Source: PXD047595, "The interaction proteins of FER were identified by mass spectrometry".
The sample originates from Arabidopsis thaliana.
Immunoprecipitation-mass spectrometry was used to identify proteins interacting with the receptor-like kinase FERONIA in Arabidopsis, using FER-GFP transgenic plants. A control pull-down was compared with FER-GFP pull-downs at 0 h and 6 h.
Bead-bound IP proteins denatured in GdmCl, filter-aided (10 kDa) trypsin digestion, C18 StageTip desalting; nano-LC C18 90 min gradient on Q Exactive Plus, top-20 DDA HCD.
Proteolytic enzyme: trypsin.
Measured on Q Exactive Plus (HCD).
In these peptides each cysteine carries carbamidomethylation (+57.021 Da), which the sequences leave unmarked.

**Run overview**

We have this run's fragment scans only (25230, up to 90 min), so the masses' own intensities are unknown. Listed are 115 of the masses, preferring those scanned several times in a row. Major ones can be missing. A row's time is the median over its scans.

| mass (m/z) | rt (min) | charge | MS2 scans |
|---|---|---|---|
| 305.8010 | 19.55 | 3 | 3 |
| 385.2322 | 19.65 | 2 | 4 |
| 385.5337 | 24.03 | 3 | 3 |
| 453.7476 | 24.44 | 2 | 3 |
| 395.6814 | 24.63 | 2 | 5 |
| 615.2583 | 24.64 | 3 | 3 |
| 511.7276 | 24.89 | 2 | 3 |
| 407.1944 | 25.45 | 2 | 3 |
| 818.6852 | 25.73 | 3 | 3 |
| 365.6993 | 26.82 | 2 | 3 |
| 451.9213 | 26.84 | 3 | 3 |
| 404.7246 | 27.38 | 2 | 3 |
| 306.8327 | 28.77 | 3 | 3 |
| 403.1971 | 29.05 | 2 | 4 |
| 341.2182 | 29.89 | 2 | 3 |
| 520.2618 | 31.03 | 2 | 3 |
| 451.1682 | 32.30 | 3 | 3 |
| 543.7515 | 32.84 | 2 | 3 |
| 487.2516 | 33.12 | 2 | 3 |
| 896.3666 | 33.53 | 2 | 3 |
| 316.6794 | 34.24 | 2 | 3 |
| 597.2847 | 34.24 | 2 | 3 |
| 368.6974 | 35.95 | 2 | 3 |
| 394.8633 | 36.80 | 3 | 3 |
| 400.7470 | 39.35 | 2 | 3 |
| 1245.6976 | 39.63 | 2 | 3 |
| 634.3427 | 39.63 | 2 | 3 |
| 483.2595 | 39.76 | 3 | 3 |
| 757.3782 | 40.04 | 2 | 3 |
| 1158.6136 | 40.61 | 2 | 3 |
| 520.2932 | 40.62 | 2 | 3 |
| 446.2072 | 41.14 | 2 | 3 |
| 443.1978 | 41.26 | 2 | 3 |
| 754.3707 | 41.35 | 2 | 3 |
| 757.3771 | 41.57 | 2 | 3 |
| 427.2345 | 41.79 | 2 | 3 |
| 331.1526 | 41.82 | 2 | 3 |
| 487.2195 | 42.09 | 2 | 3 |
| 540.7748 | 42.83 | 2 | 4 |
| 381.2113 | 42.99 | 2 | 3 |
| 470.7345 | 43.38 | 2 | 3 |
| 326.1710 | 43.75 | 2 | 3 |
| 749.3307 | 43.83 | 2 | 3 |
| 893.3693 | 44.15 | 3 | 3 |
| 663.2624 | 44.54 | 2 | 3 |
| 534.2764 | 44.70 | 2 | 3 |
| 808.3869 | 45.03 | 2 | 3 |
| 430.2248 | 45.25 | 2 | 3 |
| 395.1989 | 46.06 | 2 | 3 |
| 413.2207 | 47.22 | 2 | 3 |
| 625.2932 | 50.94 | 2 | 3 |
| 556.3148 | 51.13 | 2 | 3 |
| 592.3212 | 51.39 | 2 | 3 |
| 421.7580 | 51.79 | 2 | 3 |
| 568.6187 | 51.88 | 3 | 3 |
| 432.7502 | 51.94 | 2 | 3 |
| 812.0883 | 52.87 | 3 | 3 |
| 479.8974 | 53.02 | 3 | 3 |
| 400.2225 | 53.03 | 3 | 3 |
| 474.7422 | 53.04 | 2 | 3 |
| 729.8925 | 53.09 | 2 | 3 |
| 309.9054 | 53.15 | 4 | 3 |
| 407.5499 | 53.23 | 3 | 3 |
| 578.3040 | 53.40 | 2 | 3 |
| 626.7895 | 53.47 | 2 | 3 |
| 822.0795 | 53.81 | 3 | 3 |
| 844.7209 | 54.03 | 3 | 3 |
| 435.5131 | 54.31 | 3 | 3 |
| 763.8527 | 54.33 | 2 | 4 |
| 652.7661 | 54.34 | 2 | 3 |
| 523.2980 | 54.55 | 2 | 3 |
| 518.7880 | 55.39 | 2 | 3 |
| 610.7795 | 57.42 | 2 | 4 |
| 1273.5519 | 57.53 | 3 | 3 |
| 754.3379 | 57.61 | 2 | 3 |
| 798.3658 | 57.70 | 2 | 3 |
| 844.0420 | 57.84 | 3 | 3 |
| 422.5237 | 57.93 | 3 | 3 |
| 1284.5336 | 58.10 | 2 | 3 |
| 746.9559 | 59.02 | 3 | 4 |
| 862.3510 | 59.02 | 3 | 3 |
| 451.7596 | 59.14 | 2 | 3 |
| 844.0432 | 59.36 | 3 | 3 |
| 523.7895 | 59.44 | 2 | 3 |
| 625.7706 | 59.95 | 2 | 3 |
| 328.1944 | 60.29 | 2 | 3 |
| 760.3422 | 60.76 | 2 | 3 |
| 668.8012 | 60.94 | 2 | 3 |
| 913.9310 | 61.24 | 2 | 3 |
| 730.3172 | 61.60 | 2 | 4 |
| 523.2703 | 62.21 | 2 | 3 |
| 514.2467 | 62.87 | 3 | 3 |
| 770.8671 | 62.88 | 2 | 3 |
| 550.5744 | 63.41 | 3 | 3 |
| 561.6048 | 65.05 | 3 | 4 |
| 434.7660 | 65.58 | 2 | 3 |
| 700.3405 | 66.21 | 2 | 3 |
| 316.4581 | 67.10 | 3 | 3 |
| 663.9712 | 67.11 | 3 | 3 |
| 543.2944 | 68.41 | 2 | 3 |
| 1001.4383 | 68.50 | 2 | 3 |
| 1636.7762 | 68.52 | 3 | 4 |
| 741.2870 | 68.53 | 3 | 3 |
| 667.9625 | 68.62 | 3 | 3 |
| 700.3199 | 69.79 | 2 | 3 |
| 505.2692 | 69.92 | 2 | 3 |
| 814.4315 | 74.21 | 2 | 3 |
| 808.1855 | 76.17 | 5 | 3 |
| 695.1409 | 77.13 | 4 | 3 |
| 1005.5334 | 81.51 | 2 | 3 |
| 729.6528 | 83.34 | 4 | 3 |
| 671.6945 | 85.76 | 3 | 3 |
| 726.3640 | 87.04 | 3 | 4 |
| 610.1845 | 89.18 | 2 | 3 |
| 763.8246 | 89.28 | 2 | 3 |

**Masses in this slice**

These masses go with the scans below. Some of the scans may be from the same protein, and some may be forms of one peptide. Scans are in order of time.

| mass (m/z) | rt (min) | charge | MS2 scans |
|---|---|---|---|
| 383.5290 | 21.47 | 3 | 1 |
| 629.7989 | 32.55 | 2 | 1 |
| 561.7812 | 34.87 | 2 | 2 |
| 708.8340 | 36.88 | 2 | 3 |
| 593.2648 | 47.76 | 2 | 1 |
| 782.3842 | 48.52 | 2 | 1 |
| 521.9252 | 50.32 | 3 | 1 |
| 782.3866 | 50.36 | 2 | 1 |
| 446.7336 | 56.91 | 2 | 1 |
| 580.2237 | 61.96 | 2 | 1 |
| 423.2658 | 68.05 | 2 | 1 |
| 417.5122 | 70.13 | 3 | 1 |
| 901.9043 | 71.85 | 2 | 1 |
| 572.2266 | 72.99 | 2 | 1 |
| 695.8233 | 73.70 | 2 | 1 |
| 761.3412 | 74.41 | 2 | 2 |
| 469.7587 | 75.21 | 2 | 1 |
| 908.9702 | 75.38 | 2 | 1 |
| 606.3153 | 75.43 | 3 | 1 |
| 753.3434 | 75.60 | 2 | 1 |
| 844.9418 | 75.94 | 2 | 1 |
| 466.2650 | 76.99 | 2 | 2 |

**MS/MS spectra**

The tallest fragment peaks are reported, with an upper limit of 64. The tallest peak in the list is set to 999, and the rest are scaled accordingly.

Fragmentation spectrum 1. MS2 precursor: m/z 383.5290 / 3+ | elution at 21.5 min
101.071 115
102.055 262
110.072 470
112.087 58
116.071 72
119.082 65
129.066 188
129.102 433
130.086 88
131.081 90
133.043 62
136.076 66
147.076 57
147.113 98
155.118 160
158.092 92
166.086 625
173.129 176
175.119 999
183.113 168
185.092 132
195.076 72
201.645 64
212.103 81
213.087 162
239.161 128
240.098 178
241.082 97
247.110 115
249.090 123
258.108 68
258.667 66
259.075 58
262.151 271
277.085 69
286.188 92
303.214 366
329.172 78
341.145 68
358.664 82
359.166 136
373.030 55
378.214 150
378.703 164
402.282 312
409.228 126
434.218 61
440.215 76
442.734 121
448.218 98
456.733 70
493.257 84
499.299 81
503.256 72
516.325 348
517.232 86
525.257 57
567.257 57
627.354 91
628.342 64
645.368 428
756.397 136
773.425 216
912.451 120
Peak identities: immonium Q = 101.071, immonium E = 102.055, immonium R-NH3 = 112.087, y1-NH3 = 158.092, y1 = 175.119, b2-CH4SO = 183.113, y3(2+) = 201.645, b2 = 247.110, y4(2+) = 258.667, y2-NH3 = 286.188, y2 = 303.214, y6-H2O(2+) = 378.214, y6-NH3(2+) = 378.703, y3 = 402.282, b4-CH4SO = 440.215, y7-H2O(2+) = 442.734, y8-CH4SO(2+) = 493.257, y4-NH3 = 499.299, y4 = 516.325, y8(2+) = 525.257, y5-H2O = 627.354, y5-NH3 = 628.342, y5 = 645.368, y6-NH3 = 756.397, y6 = 773.425
Best match: VM[+15.9949]EQENVKR
Confidence: secure

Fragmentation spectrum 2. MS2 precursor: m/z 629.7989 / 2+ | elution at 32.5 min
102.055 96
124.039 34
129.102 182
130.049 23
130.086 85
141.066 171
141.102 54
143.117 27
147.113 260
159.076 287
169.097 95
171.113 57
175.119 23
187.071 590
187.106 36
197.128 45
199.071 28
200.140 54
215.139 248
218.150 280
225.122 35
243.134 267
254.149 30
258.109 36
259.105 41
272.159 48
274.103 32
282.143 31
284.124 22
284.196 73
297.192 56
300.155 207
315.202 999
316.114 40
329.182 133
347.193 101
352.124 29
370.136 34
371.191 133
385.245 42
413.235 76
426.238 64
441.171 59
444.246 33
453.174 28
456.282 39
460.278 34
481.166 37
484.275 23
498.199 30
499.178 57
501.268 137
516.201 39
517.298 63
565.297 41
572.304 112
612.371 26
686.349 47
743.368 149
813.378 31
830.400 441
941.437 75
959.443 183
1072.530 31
Peak identities: immonium E = 102.055, y1-H2O = 129.102, y1-NH3 = 130.086, int PA-CO = 141.102, y1 = 147.113, a2 = 159.076, int PA = 169.097, b2 = 187.071, y2-H2O = 200.140, int EL-CO = 215.139, y2 = 218.150, int EL-H2O = 225.122, int EL = 243.134, int AGE = 258.109, int SGN = 259.105, a3 = 272.159, int ESG = 274.103, b3-H2O = 282.143, int GEP = 284.124, y3-H2O = 297.192, b3 = 300.155, y3 = 315.202, y4-H2O = 426.238, y4 = 444.246, y5 = 501.268, y6 = 572.304, y7 = 686.349, y8 = 743.368, y9-NH3 = 813.378, y9 = 830.400, y10-H2O = 941.437, y10 = 959.443, y11 = 1072.530
Best match: GELESGNAGEPAK
Confidence: secure

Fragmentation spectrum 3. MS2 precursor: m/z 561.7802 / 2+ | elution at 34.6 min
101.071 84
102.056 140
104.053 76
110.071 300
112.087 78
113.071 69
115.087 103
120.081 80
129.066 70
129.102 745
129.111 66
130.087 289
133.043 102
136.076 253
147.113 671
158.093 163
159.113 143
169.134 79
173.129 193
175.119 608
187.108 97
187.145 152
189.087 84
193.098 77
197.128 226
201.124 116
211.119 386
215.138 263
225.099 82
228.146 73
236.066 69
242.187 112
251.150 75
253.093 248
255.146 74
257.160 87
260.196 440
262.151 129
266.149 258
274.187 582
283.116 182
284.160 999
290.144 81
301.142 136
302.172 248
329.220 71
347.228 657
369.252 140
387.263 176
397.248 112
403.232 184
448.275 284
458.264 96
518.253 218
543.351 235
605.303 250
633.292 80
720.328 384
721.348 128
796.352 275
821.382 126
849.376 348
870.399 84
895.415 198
Peak identities: immonium E = 102.056, immonium R-NH3 = 112.087, immonium Y = 136.076, y1-NH3 = 158.093, y1 = 175.119, b2-NH3 = 211.119, b2 = 228.146, y2-NH3 = 257.160, y2 = 274.187, y3 = 403.232, y4 = 518.253, b5 = 605.303, y5 = 633.292, b6 = 720.328, y6 = 796.352, a7 = 821.382, b7 = 849.376, y7 = 895.415
Best match: ARVYDDEVR
Confidence: secure

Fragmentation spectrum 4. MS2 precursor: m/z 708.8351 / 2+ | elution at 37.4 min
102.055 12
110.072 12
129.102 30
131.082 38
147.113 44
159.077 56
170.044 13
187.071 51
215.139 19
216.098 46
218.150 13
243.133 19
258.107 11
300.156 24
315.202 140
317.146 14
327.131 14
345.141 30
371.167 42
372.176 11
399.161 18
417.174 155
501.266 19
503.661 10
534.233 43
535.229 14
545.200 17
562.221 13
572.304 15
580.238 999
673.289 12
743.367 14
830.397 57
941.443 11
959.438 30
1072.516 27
Compared with scan 2, the neutral mass is about 158.07 Da heavier. Shared peaks include scan 2's y2, y3, y5, y6, y8, y9, y10 and y11. Shifted by that mass: scan 2's b2 to 345.141 (b4 here).
Peak identities: immonium E = 102.055, y1-H2O = 129.102, a2 = 131.082, y1 = 147.113, b2 = 159.077, b3 = 216.098, y2 = 218.150, int AGE = 258.107, int GEL = 300.156, y3 = 315.202, a4 = 317.146, b4-H2O = 327.131, b4 = 345.141, int ELE = 372.176, y5 = 501.266, y6 = 572.304, y8 = 743.367, y9 = 830.397, y10 = 959.438, y11 = 1072.516
Best match: SAGELESGNAGEPAK
Confidence: secure

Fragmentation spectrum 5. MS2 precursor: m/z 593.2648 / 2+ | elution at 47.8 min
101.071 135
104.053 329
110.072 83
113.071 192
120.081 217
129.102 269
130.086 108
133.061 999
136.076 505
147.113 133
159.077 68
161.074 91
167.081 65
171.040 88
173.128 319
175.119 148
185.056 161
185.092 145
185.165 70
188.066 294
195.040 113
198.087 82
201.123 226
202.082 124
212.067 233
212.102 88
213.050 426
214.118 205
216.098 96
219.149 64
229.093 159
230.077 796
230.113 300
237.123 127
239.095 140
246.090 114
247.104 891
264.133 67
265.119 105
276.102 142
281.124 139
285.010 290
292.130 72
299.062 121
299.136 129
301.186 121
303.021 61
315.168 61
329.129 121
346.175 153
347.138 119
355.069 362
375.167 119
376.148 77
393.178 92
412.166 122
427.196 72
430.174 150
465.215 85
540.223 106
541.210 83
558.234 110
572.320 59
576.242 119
Peak identities: immonium Q = 101.071, immonium M = 104.053, y1 = 133.061, immonium Y = 136.076, a2 = 161.074, int GGT-H2O = 198.087, int GGT = 216.098, y2-H2O = 229.093, y2-NH3 = 230.077, b3 = 246.090, y2 = 247.104, int TVN = 315.168, b4-H2O = 329.129, y3 = 346.175, b4 = 347.138, int TQY-H2O = 375.167, int TQY = 393.178, b5-H2O = 430.174, b6-H2O = 558.234, b6 = 576.242
Best match: MGGTTQYTVNN
Confidence: secure

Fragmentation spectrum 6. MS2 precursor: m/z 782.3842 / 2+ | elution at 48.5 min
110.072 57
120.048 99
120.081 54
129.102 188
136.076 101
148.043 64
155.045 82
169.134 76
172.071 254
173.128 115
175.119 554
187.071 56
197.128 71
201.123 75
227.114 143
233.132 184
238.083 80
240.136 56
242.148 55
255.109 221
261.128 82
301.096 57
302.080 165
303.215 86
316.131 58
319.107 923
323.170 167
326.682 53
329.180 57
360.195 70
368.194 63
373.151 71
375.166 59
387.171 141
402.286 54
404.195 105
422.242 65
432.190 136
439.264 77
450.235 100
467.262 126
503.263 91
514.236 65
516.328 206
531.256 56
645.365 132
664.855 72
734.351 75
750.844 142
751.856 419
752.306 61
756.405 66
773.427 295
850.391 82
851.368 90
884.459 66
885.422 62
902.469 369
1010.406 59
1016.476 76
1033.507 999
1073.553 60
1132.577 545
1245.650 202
Compared with scan 1, this peptide measures about 415.19 Da heavier. Recurring here: that scan's y1, y2, y3, y4, y5 and y6.
Peak identities: b2-NH3 = 155.045, b2 = 172.071, y1 = 175.119, int M[+15.9949]L-CO = 233.132, b3-CH4SO = 255.109, int M[+15.9949]L = 261.128, b3-H2O = 301.096, b3-NH3 = 302.080, y2 = 303.215, b3 = 319.107, int M[+15.9949]LV = 360.195, b4-CH4SO = 368.194, y3 = 402.286, a4 = 404.195, b4 = 432.190, b5-CH4SO = 467.262, a5 = 503.263, b5-NH3 = 514.236, y4 = 516.328, b5 = 531.256, y5 = 645.365, y6-NH3 = 756.405, y6 = 773.427, y7-H2O = 884.459, y7 = 902.469, y8-NH3 = 1016.476, y8 = 1033.507, y9 = 1132.577, y10 = 1245.650
Best match: GNM[+15.9949]LVMEQENVKR
Confidence: secure

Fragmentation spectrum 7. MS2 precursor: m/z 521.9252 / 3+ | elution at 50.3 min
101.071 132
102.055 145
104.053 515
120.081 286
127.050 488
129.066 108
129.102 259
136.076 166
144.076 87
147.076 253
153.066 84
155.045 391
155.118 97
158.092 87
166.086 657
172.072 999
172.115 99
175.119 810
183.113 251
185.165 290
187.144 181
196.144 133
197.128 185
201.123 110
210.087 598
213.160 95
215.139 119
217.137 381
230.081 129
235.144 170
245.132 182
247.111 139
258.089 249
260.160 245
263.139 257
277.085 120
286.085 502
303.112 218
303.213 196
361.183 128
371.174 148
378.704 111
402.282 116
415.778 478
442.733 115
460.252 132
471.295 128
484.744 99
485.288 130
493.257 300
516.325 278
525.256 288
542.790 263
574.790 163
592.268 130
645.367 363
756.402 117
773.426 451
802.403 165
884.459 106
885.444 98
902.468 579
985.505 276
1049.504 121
The same neutral mass as scan 6, at another charge, but 2 min later. A modification may sit on another residue here, which would move the fragments between the two sites. Shared peaks include that scan's b2, y1, y2, y3, y4, y5, y6 and y7.
Peak identities: immonium Q = 101.071, immonium E = 102.055, immonium M = 104.053, a2 = 144.076, b2-NH3 = 155.045, y1-NH3 = 158.092, b2 = 172.072, y1 = 175.119, int LV-CO = 185.165, int LV = 213.160, int ML-CO = 217.137, int ML = 245.132, int VM[+15.9949] = 247.111, int M[+15.9949]E = 277.085, b3-NH3 = 286.085, b3 = 303.112, y2 = 303.213, y6-NH3(2+) = 378.704, y3 = 402.282, y7-H2O(2+) = 442.733, y8-CH4SO(2+) = 493.257, y4 = 516.325, y8(2+) = 525.256, y9-CH4SO(2+) = 542.790, y9(2+) = 574.790, y5 = 645.367, y6-NH3 = 756.402, y6 = 773.426, y7-H2O = 884.459, y7-NH3 = 885.444, y7 = 902.468, y8-CH4SO = 985.505, y8 = 1049.504
Best match: GNMLVM[+15.9949]EQENVKR
Confidence: secure

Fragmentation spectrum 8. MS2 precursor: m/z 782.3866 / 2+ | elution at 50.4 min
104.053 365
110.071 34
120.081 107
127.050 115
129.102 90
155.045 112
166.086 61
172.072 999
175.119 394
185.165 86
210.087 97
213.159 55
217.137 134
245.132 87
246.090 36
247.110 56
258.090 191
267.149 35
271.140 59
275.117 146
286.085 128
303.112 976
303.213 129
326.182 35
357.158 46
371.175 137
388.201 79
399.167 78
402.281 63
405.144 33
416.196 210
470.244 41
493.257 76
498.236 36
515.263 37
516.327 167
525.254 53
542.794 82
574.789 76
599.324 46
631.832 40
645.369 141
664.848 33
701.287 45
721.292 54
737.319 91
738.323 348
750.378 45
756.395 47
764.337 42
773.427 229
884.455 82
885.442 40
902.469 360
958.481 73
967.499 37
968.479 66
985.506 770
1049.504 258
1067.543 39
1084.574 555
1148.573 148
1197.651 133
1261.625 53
Same precursor as scan 6, but 2 min later. A modification may sit on another residue here, which would move the fragments between the two sites. The peaks in common include scan 6's b2, y1, y2, y3, y4, y5, y6 and y7.
Peak identities: immonium M = 104.053, b2-NH3 = 155.045, b2 = 172.072, y1 = 175.119, int LV-CO = 185.165, int LV = 213.159, int ML-CO = 217.137, int ML = 245.132, int NM = 246.090, int VM[+15.9949] = 247.110, a3 = 275.117, b3-NH3 = 286.085, b3 = 303.112, y2 = 303.213, a4 = 388.201, b4-NH3 = 399.167, y3 = 402.281, int M[+15.9949]EQ = 405.144, b4 = 416.196, y8-CH4SO(2+) = 493.257, b5-NH3 = 498.236, b5 = 515.263, y4 = 516.327, y8(2+) = 525.254, y9-CH4SO(2+) = 542.794, y9(2+) = 574.789, y5 = 645.369, y6-NH3 = 756.395, y6 = 773.427, y7-H2O = 884.455, y7-NH3 = 885.442, y7 = 902.469, y8-CH4SO = 985.506, y8 = 1049.504, y9-CH4SO = 1084.574, y9 = 1148.573, y10-CH4SO = 1197.651
Best match: GNMLVM[+15.9949]EQENVKR
Confidence: secure

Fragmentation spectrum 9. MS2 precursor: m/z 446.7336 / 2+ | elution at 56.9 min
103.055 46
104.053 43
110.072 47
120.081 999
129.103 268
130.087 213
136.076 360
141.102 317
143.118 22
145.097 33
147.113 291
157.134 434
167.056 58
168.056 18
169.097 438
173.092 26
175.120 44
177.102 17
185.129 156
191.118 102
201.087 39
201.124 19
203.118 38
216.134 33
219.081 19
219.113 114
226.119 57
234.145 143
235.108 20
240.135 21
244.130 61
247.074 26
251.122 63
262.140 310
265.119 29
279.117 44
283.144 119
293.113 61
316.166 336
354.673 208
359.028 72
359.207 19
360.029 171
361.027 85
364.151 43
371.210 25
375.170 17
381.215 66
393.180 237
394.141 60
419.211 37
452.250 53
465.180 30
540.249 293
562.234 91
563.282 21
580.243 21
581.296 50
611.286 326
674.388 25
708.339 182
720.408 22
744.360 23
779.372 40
Peak identities: immonium M = 104.053, immonium F = 120.081, y1-H2O = 129.103, y1-NH3 = 130.087, int AP-CO = 141.102, y1 = 147.113, a2 = 157.134, int AP = 169.097, b2 = 185.129, int AF-CO = 191.118, int MD-CO = 219.081, int AF = 219.113, int APA = 240.135, y2-H2O = 244.130, int MD = 247.074, int FM-CO = 251.122, y2 = 262.140, int FM = 279.117, int PAF = 316.166, y6(2+) = 354.673, y3-H2O = 375.170, y3 = 393.180, int FMD = 394.141, int AFMD = 465.180, y4 = 540.249, int PAFMD = 562.234, y5 = 611.286, y6 = 708.339, y7 = 779.372
Best match: IAPAFMDK
Confidence: secure

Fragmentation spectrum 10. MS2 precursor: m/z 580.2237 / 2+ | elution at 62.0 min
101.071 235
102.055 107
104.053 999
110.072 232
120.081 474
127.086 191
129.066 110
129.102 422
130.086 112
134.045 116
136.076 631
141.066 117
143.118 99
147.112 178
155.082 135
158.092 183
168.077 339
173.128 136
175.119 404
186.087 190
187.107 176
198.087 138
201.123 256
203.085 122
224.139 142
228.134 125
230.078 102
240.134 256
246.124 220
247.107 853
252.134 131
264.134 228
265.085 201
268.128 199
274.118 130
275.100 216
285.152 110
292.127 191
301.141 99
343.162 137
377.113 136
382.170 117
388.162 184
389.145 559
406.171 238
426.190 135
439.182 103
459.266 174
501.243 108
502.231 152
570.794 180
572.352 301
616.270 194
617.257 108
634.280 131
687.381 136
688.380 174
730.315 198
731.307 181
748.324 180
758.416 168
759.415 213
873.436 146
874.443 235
Peak identities: a1 = 101.071, immonium M = 104.053, y1 = 134.045, immonium Y = 136.076, a2 = 264.134, y2 = 265.085, b2-H2O = 274.118, b2-NH3 = 275.100, b2 = 292.127, int NLD = 343.162, int DNM[+15.9949] = 377.113, b3-H2O = 388.162, b3-NH3 = 389.145, b3 = 406.171, b4-H2O = 501.243, b4-NH3 = 502.231, b5-H2O = 616.270, b5-NH3 = 617.257, b5 = 634.280, b6-H2O = 730.315, b6 = 748.324
Best match: QYNLDNM[+15.9949]MD
Confidence: secure

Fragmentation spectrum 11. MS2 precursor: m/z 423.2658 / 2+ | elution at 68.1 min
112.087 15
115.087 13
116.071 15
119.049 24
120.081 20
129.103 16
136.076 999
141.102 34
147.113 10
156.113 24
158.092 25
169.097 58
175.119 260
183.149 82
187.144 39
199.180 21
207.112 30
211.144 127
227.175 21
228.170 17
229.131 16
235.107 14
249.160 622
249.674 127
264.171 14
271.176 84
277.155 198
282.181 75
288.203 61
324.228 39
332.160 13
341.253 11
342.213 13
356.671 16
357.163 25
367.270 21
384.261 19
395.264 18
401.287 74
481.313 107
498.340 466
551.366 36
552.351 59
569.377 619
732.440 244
Peak identities: immonium R-NH3 = 112.087, immonium Y = 136.076, int AP-CO = 141.102, y1-NH3 = 158.092, int AP = 169.097, y1 = 175.119, int PL-CO = 183.149, int LI-CO = 199.180, int YA-CO = 207.112, int PL = 211.144, int LI = 227.175, int YA = 235.107, a2 = 249.160, y4(2+) = 249.674, y2-NH3 = 271.176, b2 = 277.155, int APL = 282.181, y2 = 288.203, int PLI = 324.228, int YAP = 332.160, y3-NH3 = 384.261, int APLI = 395.264, y3 = 401.287, y4-NH3 = 481.313, y4 = 498.340, y5-NH3 = 552.351, y5 = 569.377, y6 = 732.440
Best match: LYAPLIR
Confidence: secure

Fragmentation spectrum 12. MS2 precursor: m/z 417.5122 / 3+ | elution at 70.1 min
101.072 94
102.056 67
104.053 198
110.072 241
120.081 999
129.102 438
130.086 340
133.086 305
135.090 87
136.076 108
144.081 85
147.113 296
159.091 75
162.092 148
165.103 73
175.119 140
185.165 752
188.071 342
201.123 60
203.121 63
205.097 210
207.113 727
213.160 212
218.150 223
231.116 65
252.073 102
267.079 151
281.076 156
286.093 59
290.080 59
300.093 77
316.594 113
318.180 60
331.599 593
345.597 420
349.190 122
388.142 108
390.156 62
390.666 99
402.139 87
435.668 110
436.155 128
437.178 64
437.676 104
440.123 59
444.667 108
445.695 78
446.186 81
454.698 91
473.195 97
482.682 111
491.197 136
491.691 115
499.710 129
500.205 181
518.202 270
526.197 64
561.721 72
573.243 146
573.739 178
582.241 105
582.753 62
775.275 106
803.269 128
Peak identities: immonium Q = 101.072, immonium M = 104.053, immonium F = 120.081, y1-H2O = 129.102, y1-NH3 = 130.086, y1 = 147.113, y2-NH3 = 201.123, a2 = 207.113, y2 = 218.150, y3 = 349.190, y8-H2O(2+) = 499.710, y8-NH3(2+) = 500.205, y9-H2O(2+) = 573.243, y9-NH3(2+) = 573.739, a6 = 775.275, b6 = 803.269
Best match: SFQCELVMAK plus a calcium ion in place of two protons (+37.947 Da), site not determined
Confidence: probable

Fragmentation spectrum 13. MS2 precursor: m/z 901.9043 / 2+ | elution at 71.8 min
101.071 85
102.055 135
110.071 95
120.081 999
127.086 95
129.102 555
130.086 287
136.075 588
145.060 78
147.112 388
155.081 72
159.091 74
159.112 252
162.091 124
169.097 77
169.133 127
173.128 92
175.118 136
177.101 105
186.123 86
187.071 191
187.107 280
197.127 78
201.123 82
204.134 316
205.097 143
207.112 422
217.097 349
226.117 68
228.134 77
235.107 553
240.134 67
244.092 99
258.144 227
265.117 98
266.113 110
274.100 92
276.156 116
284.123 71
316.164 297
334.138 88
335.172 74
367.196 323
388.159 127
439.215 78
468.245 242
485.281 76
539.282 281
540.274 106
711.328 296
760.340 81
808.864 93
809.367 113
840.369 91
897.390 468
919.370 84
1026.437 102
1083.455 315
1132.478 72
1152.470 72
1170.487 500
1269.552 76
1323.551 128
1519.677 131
Peak identities: immonium Q = 101.071, a1 = 102.055, immonium F = 120.081, y1-H2O = 129.102, y1-NH3 = 130.086, immonium Y = 136.075, y1 = 147.112, b2 = 187.071, y2-H2O = 258.144, b3-H2O = 266.113, y2 = 276.156, b3 = 284.123, y3 = 439.215, y4 = 540.274, y12(2+) = 760.340, y13(2+) = 808.864, y13(2+) iso1 = 809.367, y7 = 919.370, b10 = 1132.478, y10 = 1323.551, y12 = 1519.677
Best match: EGPPVFEQPEMTYEK with a sodium ion in place of a proton (+21.982 Da); the site is not settled
Confidence: probable

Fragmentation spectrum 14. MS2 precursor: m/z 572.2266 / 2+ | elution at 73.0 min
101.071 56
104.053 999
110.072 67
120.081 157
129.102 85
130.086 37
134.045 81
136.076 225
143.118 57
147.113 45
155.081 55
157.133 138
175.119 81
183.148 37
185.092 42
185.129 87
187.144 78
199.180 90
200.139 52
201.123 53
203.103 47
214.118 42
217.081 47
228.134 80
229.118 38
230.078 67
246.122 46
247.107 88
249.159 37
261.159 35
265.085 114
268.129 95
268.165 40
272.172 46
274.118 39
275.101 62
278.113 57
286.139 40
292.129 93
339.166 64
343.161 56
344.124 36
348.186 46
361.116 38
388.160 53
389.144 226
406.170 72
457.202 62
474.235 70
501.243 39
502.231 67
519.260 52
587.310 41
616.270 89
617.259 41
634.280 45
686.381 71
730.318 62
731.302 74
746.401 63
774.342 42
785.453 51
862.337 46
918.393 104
Compared with scan 10, this peptide measures about 15.99 Da lighter. Shared peaks include that scan's b2, b3, b5, y1 and y2.
Peak identities: a1 = 101.071, immonium M = 104.053, y1 = 134.045, immonium Y = 136.076, int NL-CO = 200.139, int LD-CO = 201.123, int NL = 228.134, int LD = 229.118, int DN = 230.078, y2 = 265.085, b2-H2O = 274.118, b2-NH3 = 275.101, int YN = 278.113, b2 = 292.129, int NLD = 343.161, int DNM = 361.116, b3-H2O = 388.160, b3-NH3 = 389.144, b3 = 406.170, int NLDN = 457.202, b4-H2O = 501.243, b4-NH3 = 502.231, b4 = 519.260, b5-H2O = 616.270, b5-NH3 = 617.259, b5 = 634.280, b6-H2O = 730.318, b6-NH3 = 731.302, b7-NH3 = 862.337
Best match: QYNLDNMMD
Confidence: secure

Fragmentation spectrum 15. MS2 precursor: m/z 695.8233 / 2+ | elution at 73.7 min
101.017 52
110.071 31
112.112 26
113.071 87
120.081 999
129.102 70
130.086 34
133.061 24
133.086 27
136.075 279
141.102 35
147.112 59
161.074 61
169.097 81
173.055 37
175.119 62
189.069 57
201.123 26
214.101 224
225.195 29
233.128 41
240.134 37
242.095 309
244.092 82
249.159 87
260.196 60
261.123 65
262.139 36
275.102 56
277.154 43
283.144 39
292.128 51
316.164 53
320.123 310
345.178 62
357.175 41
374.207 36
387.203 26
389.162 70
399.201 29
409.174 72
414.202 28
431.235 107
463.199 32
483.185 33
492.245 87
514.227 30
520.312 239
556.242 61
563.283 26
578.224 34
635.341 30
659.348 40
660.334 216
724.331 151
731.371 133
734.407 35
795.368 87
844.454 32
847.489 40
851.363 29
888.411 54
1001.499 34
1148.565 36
Peak identities: immonium F = 120.081, y1-H2O = 129.102, y1-NH3 = 130.086, immonium Y = 136.075, int AP-CO = 141.102, y1 = 147.112, int AP = 169.097, b2 = 173.055, int APA = 240.134, int YI-CO = 249.159, y2 = 262.139, int YI = 277.154, a3 = 292.128, int PAF = 316.164, b3 = 320.123, y3-CH4SO = 345.178, int APAF = 387.203, y3 = 409.174, int PAFM[+15.9949] = 463.199, b4 = 483.185, y4-CH4SO = 492.245, y4 = 556.242, y5-CH4SO = 563.283, int PAFM[+15.9949]D = 578.224, y6-CH4SO = 660.334, y6 = 724.331, y7-CH4SO = 731.371, y7 = 795.368, y8-CH4SO = 844.454
Best match: DGFYIAPAFM[+15.9949]DK
Confidence: secure

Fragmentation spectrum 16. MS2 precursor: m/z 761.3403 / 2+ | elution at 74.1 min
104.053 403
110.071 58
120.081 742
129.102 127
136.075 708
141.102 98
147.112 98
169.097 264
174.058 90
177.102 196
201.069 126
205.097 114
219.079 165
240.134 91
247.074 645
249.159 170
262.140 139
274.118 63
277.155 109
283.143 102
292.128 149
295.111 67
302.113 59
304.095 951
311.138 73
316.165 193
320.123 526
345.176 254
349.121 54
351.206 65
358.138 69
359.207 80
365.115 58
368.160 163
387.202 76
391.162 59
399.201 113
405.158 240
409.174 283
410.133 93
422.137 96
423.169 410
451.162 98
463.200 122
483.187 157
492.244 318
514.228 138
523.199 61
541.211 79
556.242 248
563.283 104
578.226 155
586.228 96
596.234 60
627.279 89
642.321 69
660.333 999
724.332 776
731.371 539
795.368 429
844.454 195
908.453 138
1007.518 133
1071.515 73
Compared with scan 15, this peptide measures about 131.03 Da heavier. Shared peaks include scan 15's y1, y2, y3, y4, y6 and y7. Shifted by that mass: that scan's b2 to 304.095 (b3 here), b3 to 451.162 (b4 here).
Peak identities: immonium M = 104.053, immonium F = 120.081, y1-H2O = 129.102, immonium Y = 136.075, int AP-CO = 141.102, y1 = 147.112, int AP = 169.097, int GF-CO = 177.102, int GF = 205.097, a2 = 219.079, int APA = 240.134, b2 = 247.074, int YI-CO = 249.159, y2 = 262.140, int YI = 277.155, int FY-CO = 283.143, int FM[+15.9949] = 295.111, b3 = 304.095, int FY = 311.138, int PAF = 316.165, int DGF = 320.123, y3-CH4SO = 345.176, int GFY = 368.160, int APAF = 387.202, y3-H2O = 391.162, y3 = 409.174, a4 = 423.169, b4 = 451.162, int PAFM[+15.9949] = 463.200, int DGFY = 483.187, y4-CH4SO = 492.244, y4 = 556.242, y5-CH4SO = 563.283, int PAFM[+15.9949]D = 578.226, y5 = 627.279, y6-CH4SO = 660.333, y6 = 724.332, y7-CH4SO = 731.371, y7 = 795.368, y8-CH4SO = 844.454, y8 = 908.453, y9-CH4SO = 1007.518, y9 = 1071.515
Best match: MDGFYIAPAFM[+15.9949]DK
Confidence: secure

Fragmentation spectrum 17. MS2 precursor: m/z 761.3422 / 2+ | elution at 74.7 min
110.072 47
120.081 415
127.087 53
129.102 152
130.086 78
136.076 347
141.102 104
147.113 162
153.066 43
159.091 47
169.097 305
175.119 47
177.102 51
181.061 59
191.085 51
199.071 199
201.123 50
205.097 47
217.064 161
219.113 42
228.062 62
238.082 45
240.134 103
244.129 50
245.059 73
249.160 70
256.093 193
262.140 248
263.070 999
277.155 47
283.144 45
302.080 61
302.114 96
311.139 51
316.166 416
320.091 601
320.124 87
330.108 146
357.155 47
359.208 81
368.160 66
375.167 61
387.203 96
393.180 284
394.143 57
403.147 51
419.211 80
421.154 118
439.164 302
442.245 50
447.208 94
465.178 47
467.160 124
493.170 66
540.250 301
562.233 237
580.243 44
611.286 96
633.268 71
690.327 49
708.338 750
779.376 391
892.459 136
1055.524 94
Compared with scan 9, the neutral mass is about 629.22 Da heavier. Recurring here: that scan's y1, y2, y3, y4, y5, y6 and y7.
Peak identities: immonium F = 120.081, y1-H2O = 129.102, y1-NH3 = 130.086, immonium Y = 136.076, int AP-CO = 141.102, y1 = 147.113, int AP = 169.097, int GF-CO = 177.102, b2-CH4SO = 199.071, int GF = 205.097, int AF = 219.113, int APA = 240.134, y2-H2O = 244.129, b2-H2O = 245.059, int YI-CO = 249.160, b3-CH4SO = 256.093, y2 = 262.140, b2 = 263.070, int YI = 277.155, int FY-CO = 283.144, b3-H2O = 302.080, int FY = 311.139, int PAF = 316.166, b3 = 320.091, int DGF = 320.124, int GFY = 368.160, y3-H2O = 375.167, int APAF = 387.203, y3 = 393.180, int FMD = 394.143, a4 = 439.164, int PAFM = 447.208, int AFMD = 465.178, b4 = 467.160, y4 = 540.250, int PAFMD = 562.233, y5 = 611.286, y6-H2O = 690.327, y6 = 708.338, y7 = 779.376, y8 = 892.459, y9 = 1055.524
Best match: M[+15.9949]DGFYIAPAFMDK
Confidence: secure

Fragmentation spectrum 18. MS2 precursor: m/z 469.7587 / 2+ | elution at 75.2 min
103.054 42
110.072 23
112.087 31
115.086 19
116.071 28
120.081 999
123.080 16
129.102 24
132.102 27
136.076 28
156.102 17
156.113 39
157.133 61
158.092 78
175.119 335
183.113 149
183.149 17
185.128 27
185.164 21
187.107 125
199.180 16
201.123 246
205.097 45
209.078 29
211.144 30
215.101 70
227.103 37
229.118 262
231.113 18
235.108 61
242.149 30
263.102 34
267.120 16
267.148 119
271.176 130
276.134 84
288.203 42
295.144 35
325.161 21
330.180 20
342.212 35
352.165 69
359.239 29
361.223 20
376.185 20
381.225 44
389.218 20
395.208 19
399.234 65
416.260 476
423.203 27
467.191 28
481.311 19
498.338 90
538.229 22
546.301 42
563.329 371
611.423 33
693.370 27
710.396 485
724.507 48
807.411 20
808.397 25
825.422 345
Peak identities: immonium R-NH3 = 112.087, immonium F = 120.081, int AL-CO = 157.133, y1-NH3 = 158.092, y1 = 175.119, int AL = 185.128, a2 = 201.123, int FG = 205.097, b2 = 229.118, int DF-CO = 235.108, int GAL = 242.149, int DF = 263.102, int FF-CO = 267.148, y2-NH3 = 271.176, int FGA = 276.134, y2 = 288.203, int FF = 295.144, y3-NH3 = 342.212, int FFG = 352.165, y3 = 359.239, b3 = 376.185, int FGAL = 389.218, y4-NH3 = 399.234, y4 = 416.260, int FFGA = 423.203, int DFFG = 467.191, y5-NH3 = 546.301, y5 = 563.329, y6-NH3 = 693.370, y6 = 710.396, y7-H2O = 807.411, y7-NH3 = 808.397, y7 = 825.422
Best match: IDFFGALR
Confidence: secure

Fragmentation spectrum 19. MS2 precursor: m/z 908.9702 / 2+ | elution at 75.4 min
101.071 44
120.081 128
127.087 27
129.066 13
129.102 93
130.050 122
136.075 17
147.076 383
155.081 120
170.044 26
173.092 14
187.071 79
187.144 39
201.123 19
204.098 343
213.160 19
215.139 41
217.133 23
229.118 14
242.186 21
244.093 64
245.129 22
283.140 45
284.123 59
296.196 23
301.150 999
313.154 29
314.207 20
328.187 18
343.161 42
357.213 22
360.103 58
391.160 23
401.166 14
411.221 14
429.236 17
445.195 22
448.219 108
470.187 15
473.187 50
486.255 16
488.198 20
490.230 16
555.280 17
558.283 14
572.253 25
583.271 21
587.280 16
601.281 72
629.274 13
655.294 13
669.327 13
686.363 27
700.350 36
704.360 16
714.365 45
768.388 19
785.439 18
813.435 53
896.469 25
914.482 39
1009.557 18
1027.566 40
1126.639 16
Peak identities: immonium Q = 101.071, immonium F = 120.081, int PG-CO = 127.087, y1-H2O = 129.066, y1-NH3 = 130.050, y1 = 147.076, int PG = 155.081, y2-NH3 = 187.071, int TL-CO = 187.144, int VT = 201.123, y2 = 204.098, int IV = 213.160, int TL = 215.139, int FP-CO = 217.133, int DI = 229.118, b2 = 242.186, int DQ = 244.093, int FP = 245.129, y3-H2O = 283.140, y3-NH3 = 284.123, int IVT-H2O = 296.196, y3 = 301.150, int IVT = 314.207, int DIV = 328.187, int VDQ = 343.161, b3 = 357.213, int DED = 360.103, int DQF = 391.160, int DIVT = 429.236, y4 = 448.219, int DEDI = 473.187, b4 = 486.255, int KDED = 488.198, int VDQF = 490.230, b5-H2O = 583.271, b5 = 601.281, b6 = 714.365, a7 = 785.439, b7 = 813.435, b8-H2O = 896.469, b8 = 914.482, b9-H2O = 1009.557, b9 = 1027.566, b10 = 1126.639
Best match: IKDEDIVTLVDQFPGQ
Confidence: secure

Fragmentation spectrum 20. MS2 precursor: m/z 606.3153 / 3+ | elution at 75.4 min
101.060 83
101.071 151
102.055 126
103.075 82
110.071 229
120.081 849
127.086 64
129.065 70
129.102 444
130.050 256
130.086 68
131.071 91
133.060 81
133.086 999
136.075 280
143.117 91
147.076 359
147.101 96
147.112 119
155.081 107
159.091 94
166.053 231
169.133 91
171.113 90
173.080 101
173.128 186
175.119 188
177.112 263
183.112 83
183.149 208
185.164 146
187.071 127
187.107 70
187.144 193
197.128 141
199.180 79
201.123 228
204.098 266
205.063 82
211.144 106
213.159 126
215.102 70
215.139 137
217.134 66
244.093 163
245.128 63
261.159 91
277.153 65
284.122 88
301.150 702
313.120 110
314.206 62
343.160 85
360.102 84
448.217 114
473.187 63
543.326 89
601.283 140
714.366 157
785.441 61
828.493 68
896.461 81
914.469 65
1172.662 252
Same neutral mass as scan 19, in a different charge state and at about the same time. Shared peaks include that scan's b5, b6, y1, y2, y3 and y4.
Peak identities: immonium Q = 101.071, immonium E = 102.055, immonium F = 120.081, y1-H2O = 129.065, y1-NH3 = 130.050, y1 = 147.076, y2-NH3 = 187.071, y2 = 204.098, y3-NH3 = 284.122, y3 = 301.150, int IVT = 314.206, int VDQ = 343.160, int DED = 360.102, y4 = 448.217, int DEDI = 473.187, b5 = 601.283, b6 = 714.366
Best match: IKDEDIVTLVDQFPGQ
Confidence: probable

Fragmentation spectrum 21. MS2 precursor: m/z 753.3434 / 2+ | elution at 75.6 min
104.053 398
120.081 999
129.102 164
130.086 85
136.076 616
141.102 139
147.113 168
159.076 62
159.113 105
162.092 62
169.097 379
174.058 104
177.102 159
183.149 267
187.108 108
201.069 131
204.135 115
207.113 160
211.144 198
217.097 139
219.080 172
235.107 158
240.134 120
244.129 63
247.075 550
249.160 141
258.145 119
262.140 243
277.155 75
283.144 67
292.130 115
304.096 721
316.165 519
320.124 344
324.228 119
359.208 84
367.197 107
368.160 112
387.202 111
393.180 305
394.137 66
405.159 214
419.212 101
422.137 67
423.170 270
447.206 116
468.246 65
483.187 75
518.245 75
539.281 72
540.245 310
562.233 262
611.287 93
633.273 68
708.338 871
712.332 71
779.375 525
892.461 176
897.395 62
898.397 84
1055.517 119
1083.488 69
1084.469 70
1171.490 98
Relative to scan 16, the neutral mass is about 15.99 Da lighter. Shared peaks include that scan's b2, b3, y1 and y2. Shifted by that mass: that scan's y3 to 393.180, y4 to 540.245, y5 to 611.287, y6 to 708.338, y7 to 779.375.
Peak identities: immonium M = 104.053, immonium F = 120.081, y1-H2O = 129.102, y1-NH3 = 130.086, immonium Y = 136.076, int AP-CO = 141.102, y1 = 147.113, int AP = 169.097, a2 = 219.080, int APA = 240.134, y2-H2O = 244.129, b2 = 247.075, int YI-CO = 249.160, y2 = 262.140, int YI = 277.155, b3 = 304.096, int PAF = 316.165, int DGF = 320.124, int GFY = 368.160, int APAF = 387.202, y3 = 393.180, int PAFM = 447.206, int DGFY = 483.187, y4 = 540.245, int PAFMD = 562.233, y5 = 611.287, y6 = 708.338, y7 = 779.375, y8 = 892.461, y9 = 1055.517
Best match: MDGFYIAPAFMDK
Confidence: secure

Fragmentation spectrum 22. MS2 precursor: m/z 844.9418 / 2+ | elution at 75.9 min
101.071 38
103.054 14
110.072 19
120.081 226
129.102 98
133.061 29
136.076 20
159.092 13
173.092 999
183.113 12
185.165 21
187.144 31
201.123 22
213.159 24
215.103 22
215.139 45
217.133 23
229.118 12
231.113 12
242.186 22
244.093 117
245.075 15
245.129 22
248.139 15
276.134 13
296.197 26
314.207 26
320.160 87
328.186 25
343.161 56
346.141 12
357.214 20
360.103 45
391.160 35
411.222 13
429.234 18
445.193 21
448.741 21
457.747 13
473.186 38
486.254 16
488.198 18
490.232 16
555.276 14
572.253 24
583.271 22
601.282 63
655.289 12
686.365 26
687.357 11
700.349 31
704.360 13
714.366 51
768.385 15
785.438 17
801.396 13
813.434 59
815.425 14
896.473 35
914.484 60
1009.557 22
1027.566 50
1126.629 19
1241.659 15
Relative to scan 20, this peptide measures about 128.06 Da lighter. Recurring here: scan 20's b5 and b6. Shifted by that mass: that scan's y3 to 173.092 (y2 here), y4 to 320.160 (y3 here).
Peak identities: immonium Q = 101.071, immonium F = 120.081, y2 = 173.092, int VT-H2O = 183.113, int IV-CO = 185.165, int TL-CO = 187.144, int VT = 201.123, int IV = 213.159, int VD = 215.103, int TL = 215.139, int FP-CO = 217.133, int DI = 229.118, b2 = 242.186, int DQ = 244.093, int DE = 245.075, int FP = 245.129, int QF-CO = 248.139, int QF = 276.134, int IVT-H2O = 296.197, int IVT = 314.207, y3 = 320.160, int DIV = 328.186, int VDQ = 343.161, b3 = 357.214, int DED = 360.103, int DQF = 391.160, int DIVT = 429.234, b8-H2O(2+) = 448.741, b8(2+) = 457.747, int DEDI = 473.186, b4 = 486.254, int KDED = 488.198, int VDQF = 490.232, b5-H2O = 583.271, b5 = 601.282, b6 = 714.366, a7 = 785.438, b7 = 813.434, b8-H2O = 896.473, b8 = 914.484, b9-H2O = 1009.557, b9 = 1027.566, b10 = 1126.629, b11 = 1241.659
Best match: IKDEDIVTLVDQFPG
Confidence: secure

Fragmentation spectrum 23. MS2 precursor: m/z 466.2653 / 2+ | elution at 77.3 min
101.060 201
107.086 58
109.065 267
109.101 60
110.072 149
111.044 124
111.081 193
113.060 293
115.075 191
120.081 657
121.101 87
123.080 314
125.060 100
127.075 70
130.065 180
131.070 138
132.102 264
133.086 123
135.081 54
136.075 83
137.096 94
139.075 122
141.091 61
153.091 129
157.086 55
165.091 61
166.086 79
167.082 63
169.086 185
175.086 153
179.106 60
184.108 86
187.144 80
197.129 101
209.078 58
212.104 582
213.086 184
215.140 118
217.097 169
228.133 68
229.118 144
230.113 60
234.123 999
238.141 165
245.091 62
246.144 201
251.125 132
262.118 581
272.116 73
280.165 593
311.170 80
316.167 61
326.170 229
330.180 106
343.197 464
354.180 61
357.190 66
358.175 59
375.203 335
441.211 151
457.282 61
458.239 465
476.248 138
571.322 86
Peak identities: immonium F = 120.081, y1 = 132.102, int PN-CO = 184.108, int LT-CO = 187.144, int LT-H2O = 197.129, int PN = 212.104, int LT = 215.140, y2-H2O = 228.133, y2-NH3 = 229.118, a2 = 234.123, b2-NH3 = 245.091, y2 = 246.144, b2 = 262.118, y3-NH3 = 326.170, y3 = 343.197, b3-H2O = 357.190, b3-NH3 = 358.175, b3 = 375.203, b4-H2O = 458.239, b4 = 476.248, b5-H2O = 571.322
Best match: NFLTLPNI
Confidence: secure

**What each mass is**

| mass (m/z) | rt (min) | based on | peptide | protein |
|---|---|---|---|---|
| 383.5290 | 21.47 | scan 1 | VM[+15.9949]EQENVKR | RCA |
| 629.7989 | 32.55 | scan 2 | GELESGNAGEPAK | RCA |
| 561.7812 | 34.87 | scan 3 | ARVYDDEVR | RCA |
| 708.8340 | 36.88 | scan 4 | SAGELESGNAGEPAK | RCA |
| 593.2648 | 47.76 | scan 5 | MGGTTQYTVNN | RCA |
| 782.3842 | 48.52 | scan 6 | GNM[+15.9949]LVMEQENVKR | RCA |
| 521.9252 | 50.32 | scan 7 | GNMLVM[+15.9949]EQENVKR | RCA |
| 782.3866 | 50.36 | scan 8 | GNMLVM[+15.9949]EQENVKR | RCA |
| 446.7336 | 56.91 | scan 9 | IAPAFMDK | RCA |
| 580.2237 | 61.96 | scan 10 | QYNLDNM[+15.9949]MD | RCA |
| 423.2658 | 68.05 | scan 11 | LYAPLIR | RCA |
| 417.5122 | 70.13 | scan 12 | SFQCELVMAK with a calcium ion in place of two protons (+37.947 Da); the site is not settled | RCA |
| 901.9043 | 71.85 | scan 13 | EGPPVFEQPEMTYEK with a sodium ion in place of a proton (+21.982 Da) (unlocalised) | RCA |
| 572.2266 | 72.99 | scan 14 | QYNLDNMMD | RCA |
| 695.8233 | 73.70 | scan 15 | DGFYIAPAFM[+15.9949]DK | RCA |
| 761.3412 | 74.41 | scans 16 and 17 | M[+15.9949]DGFYIAPAFMDK | RCA |
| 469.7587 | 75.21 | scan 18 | IDFFGALR | RCA |
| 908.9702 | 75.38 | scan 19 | IKDEDIVTLVDQFPGQ | RCA |
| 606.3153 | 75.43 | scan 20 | IKDEDIVTLVDQFPGQ | RCA |
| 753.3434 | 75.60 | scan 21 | MDGFYIAPAFMDK | RCA |
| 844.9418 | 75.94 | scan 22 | IKDEDIVTLVDQFPG | RCA |
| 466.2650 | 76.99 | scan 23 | NFLTLPNI | RCA (or a close relative) |

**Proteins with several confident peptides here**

- Scans 1, 2, 3, 4, 5, 6, 7, 8, 9, 10, 11, 12, 13, 14, 15, 16, 17, 18, 19, 20, 21, 22 and 23: 17 peptides of Ribulose bisphosphate carboxylase/oxygenase activase, chloroplastic (RCA, P10896). These scans cover residues 121-140, 148-155, 172-181, 190-204, 237-247, 290-296, 325-340, 342-358, 378-392 and 397-409 of its 474 residues. 1 of the peptides could also come from a close relative.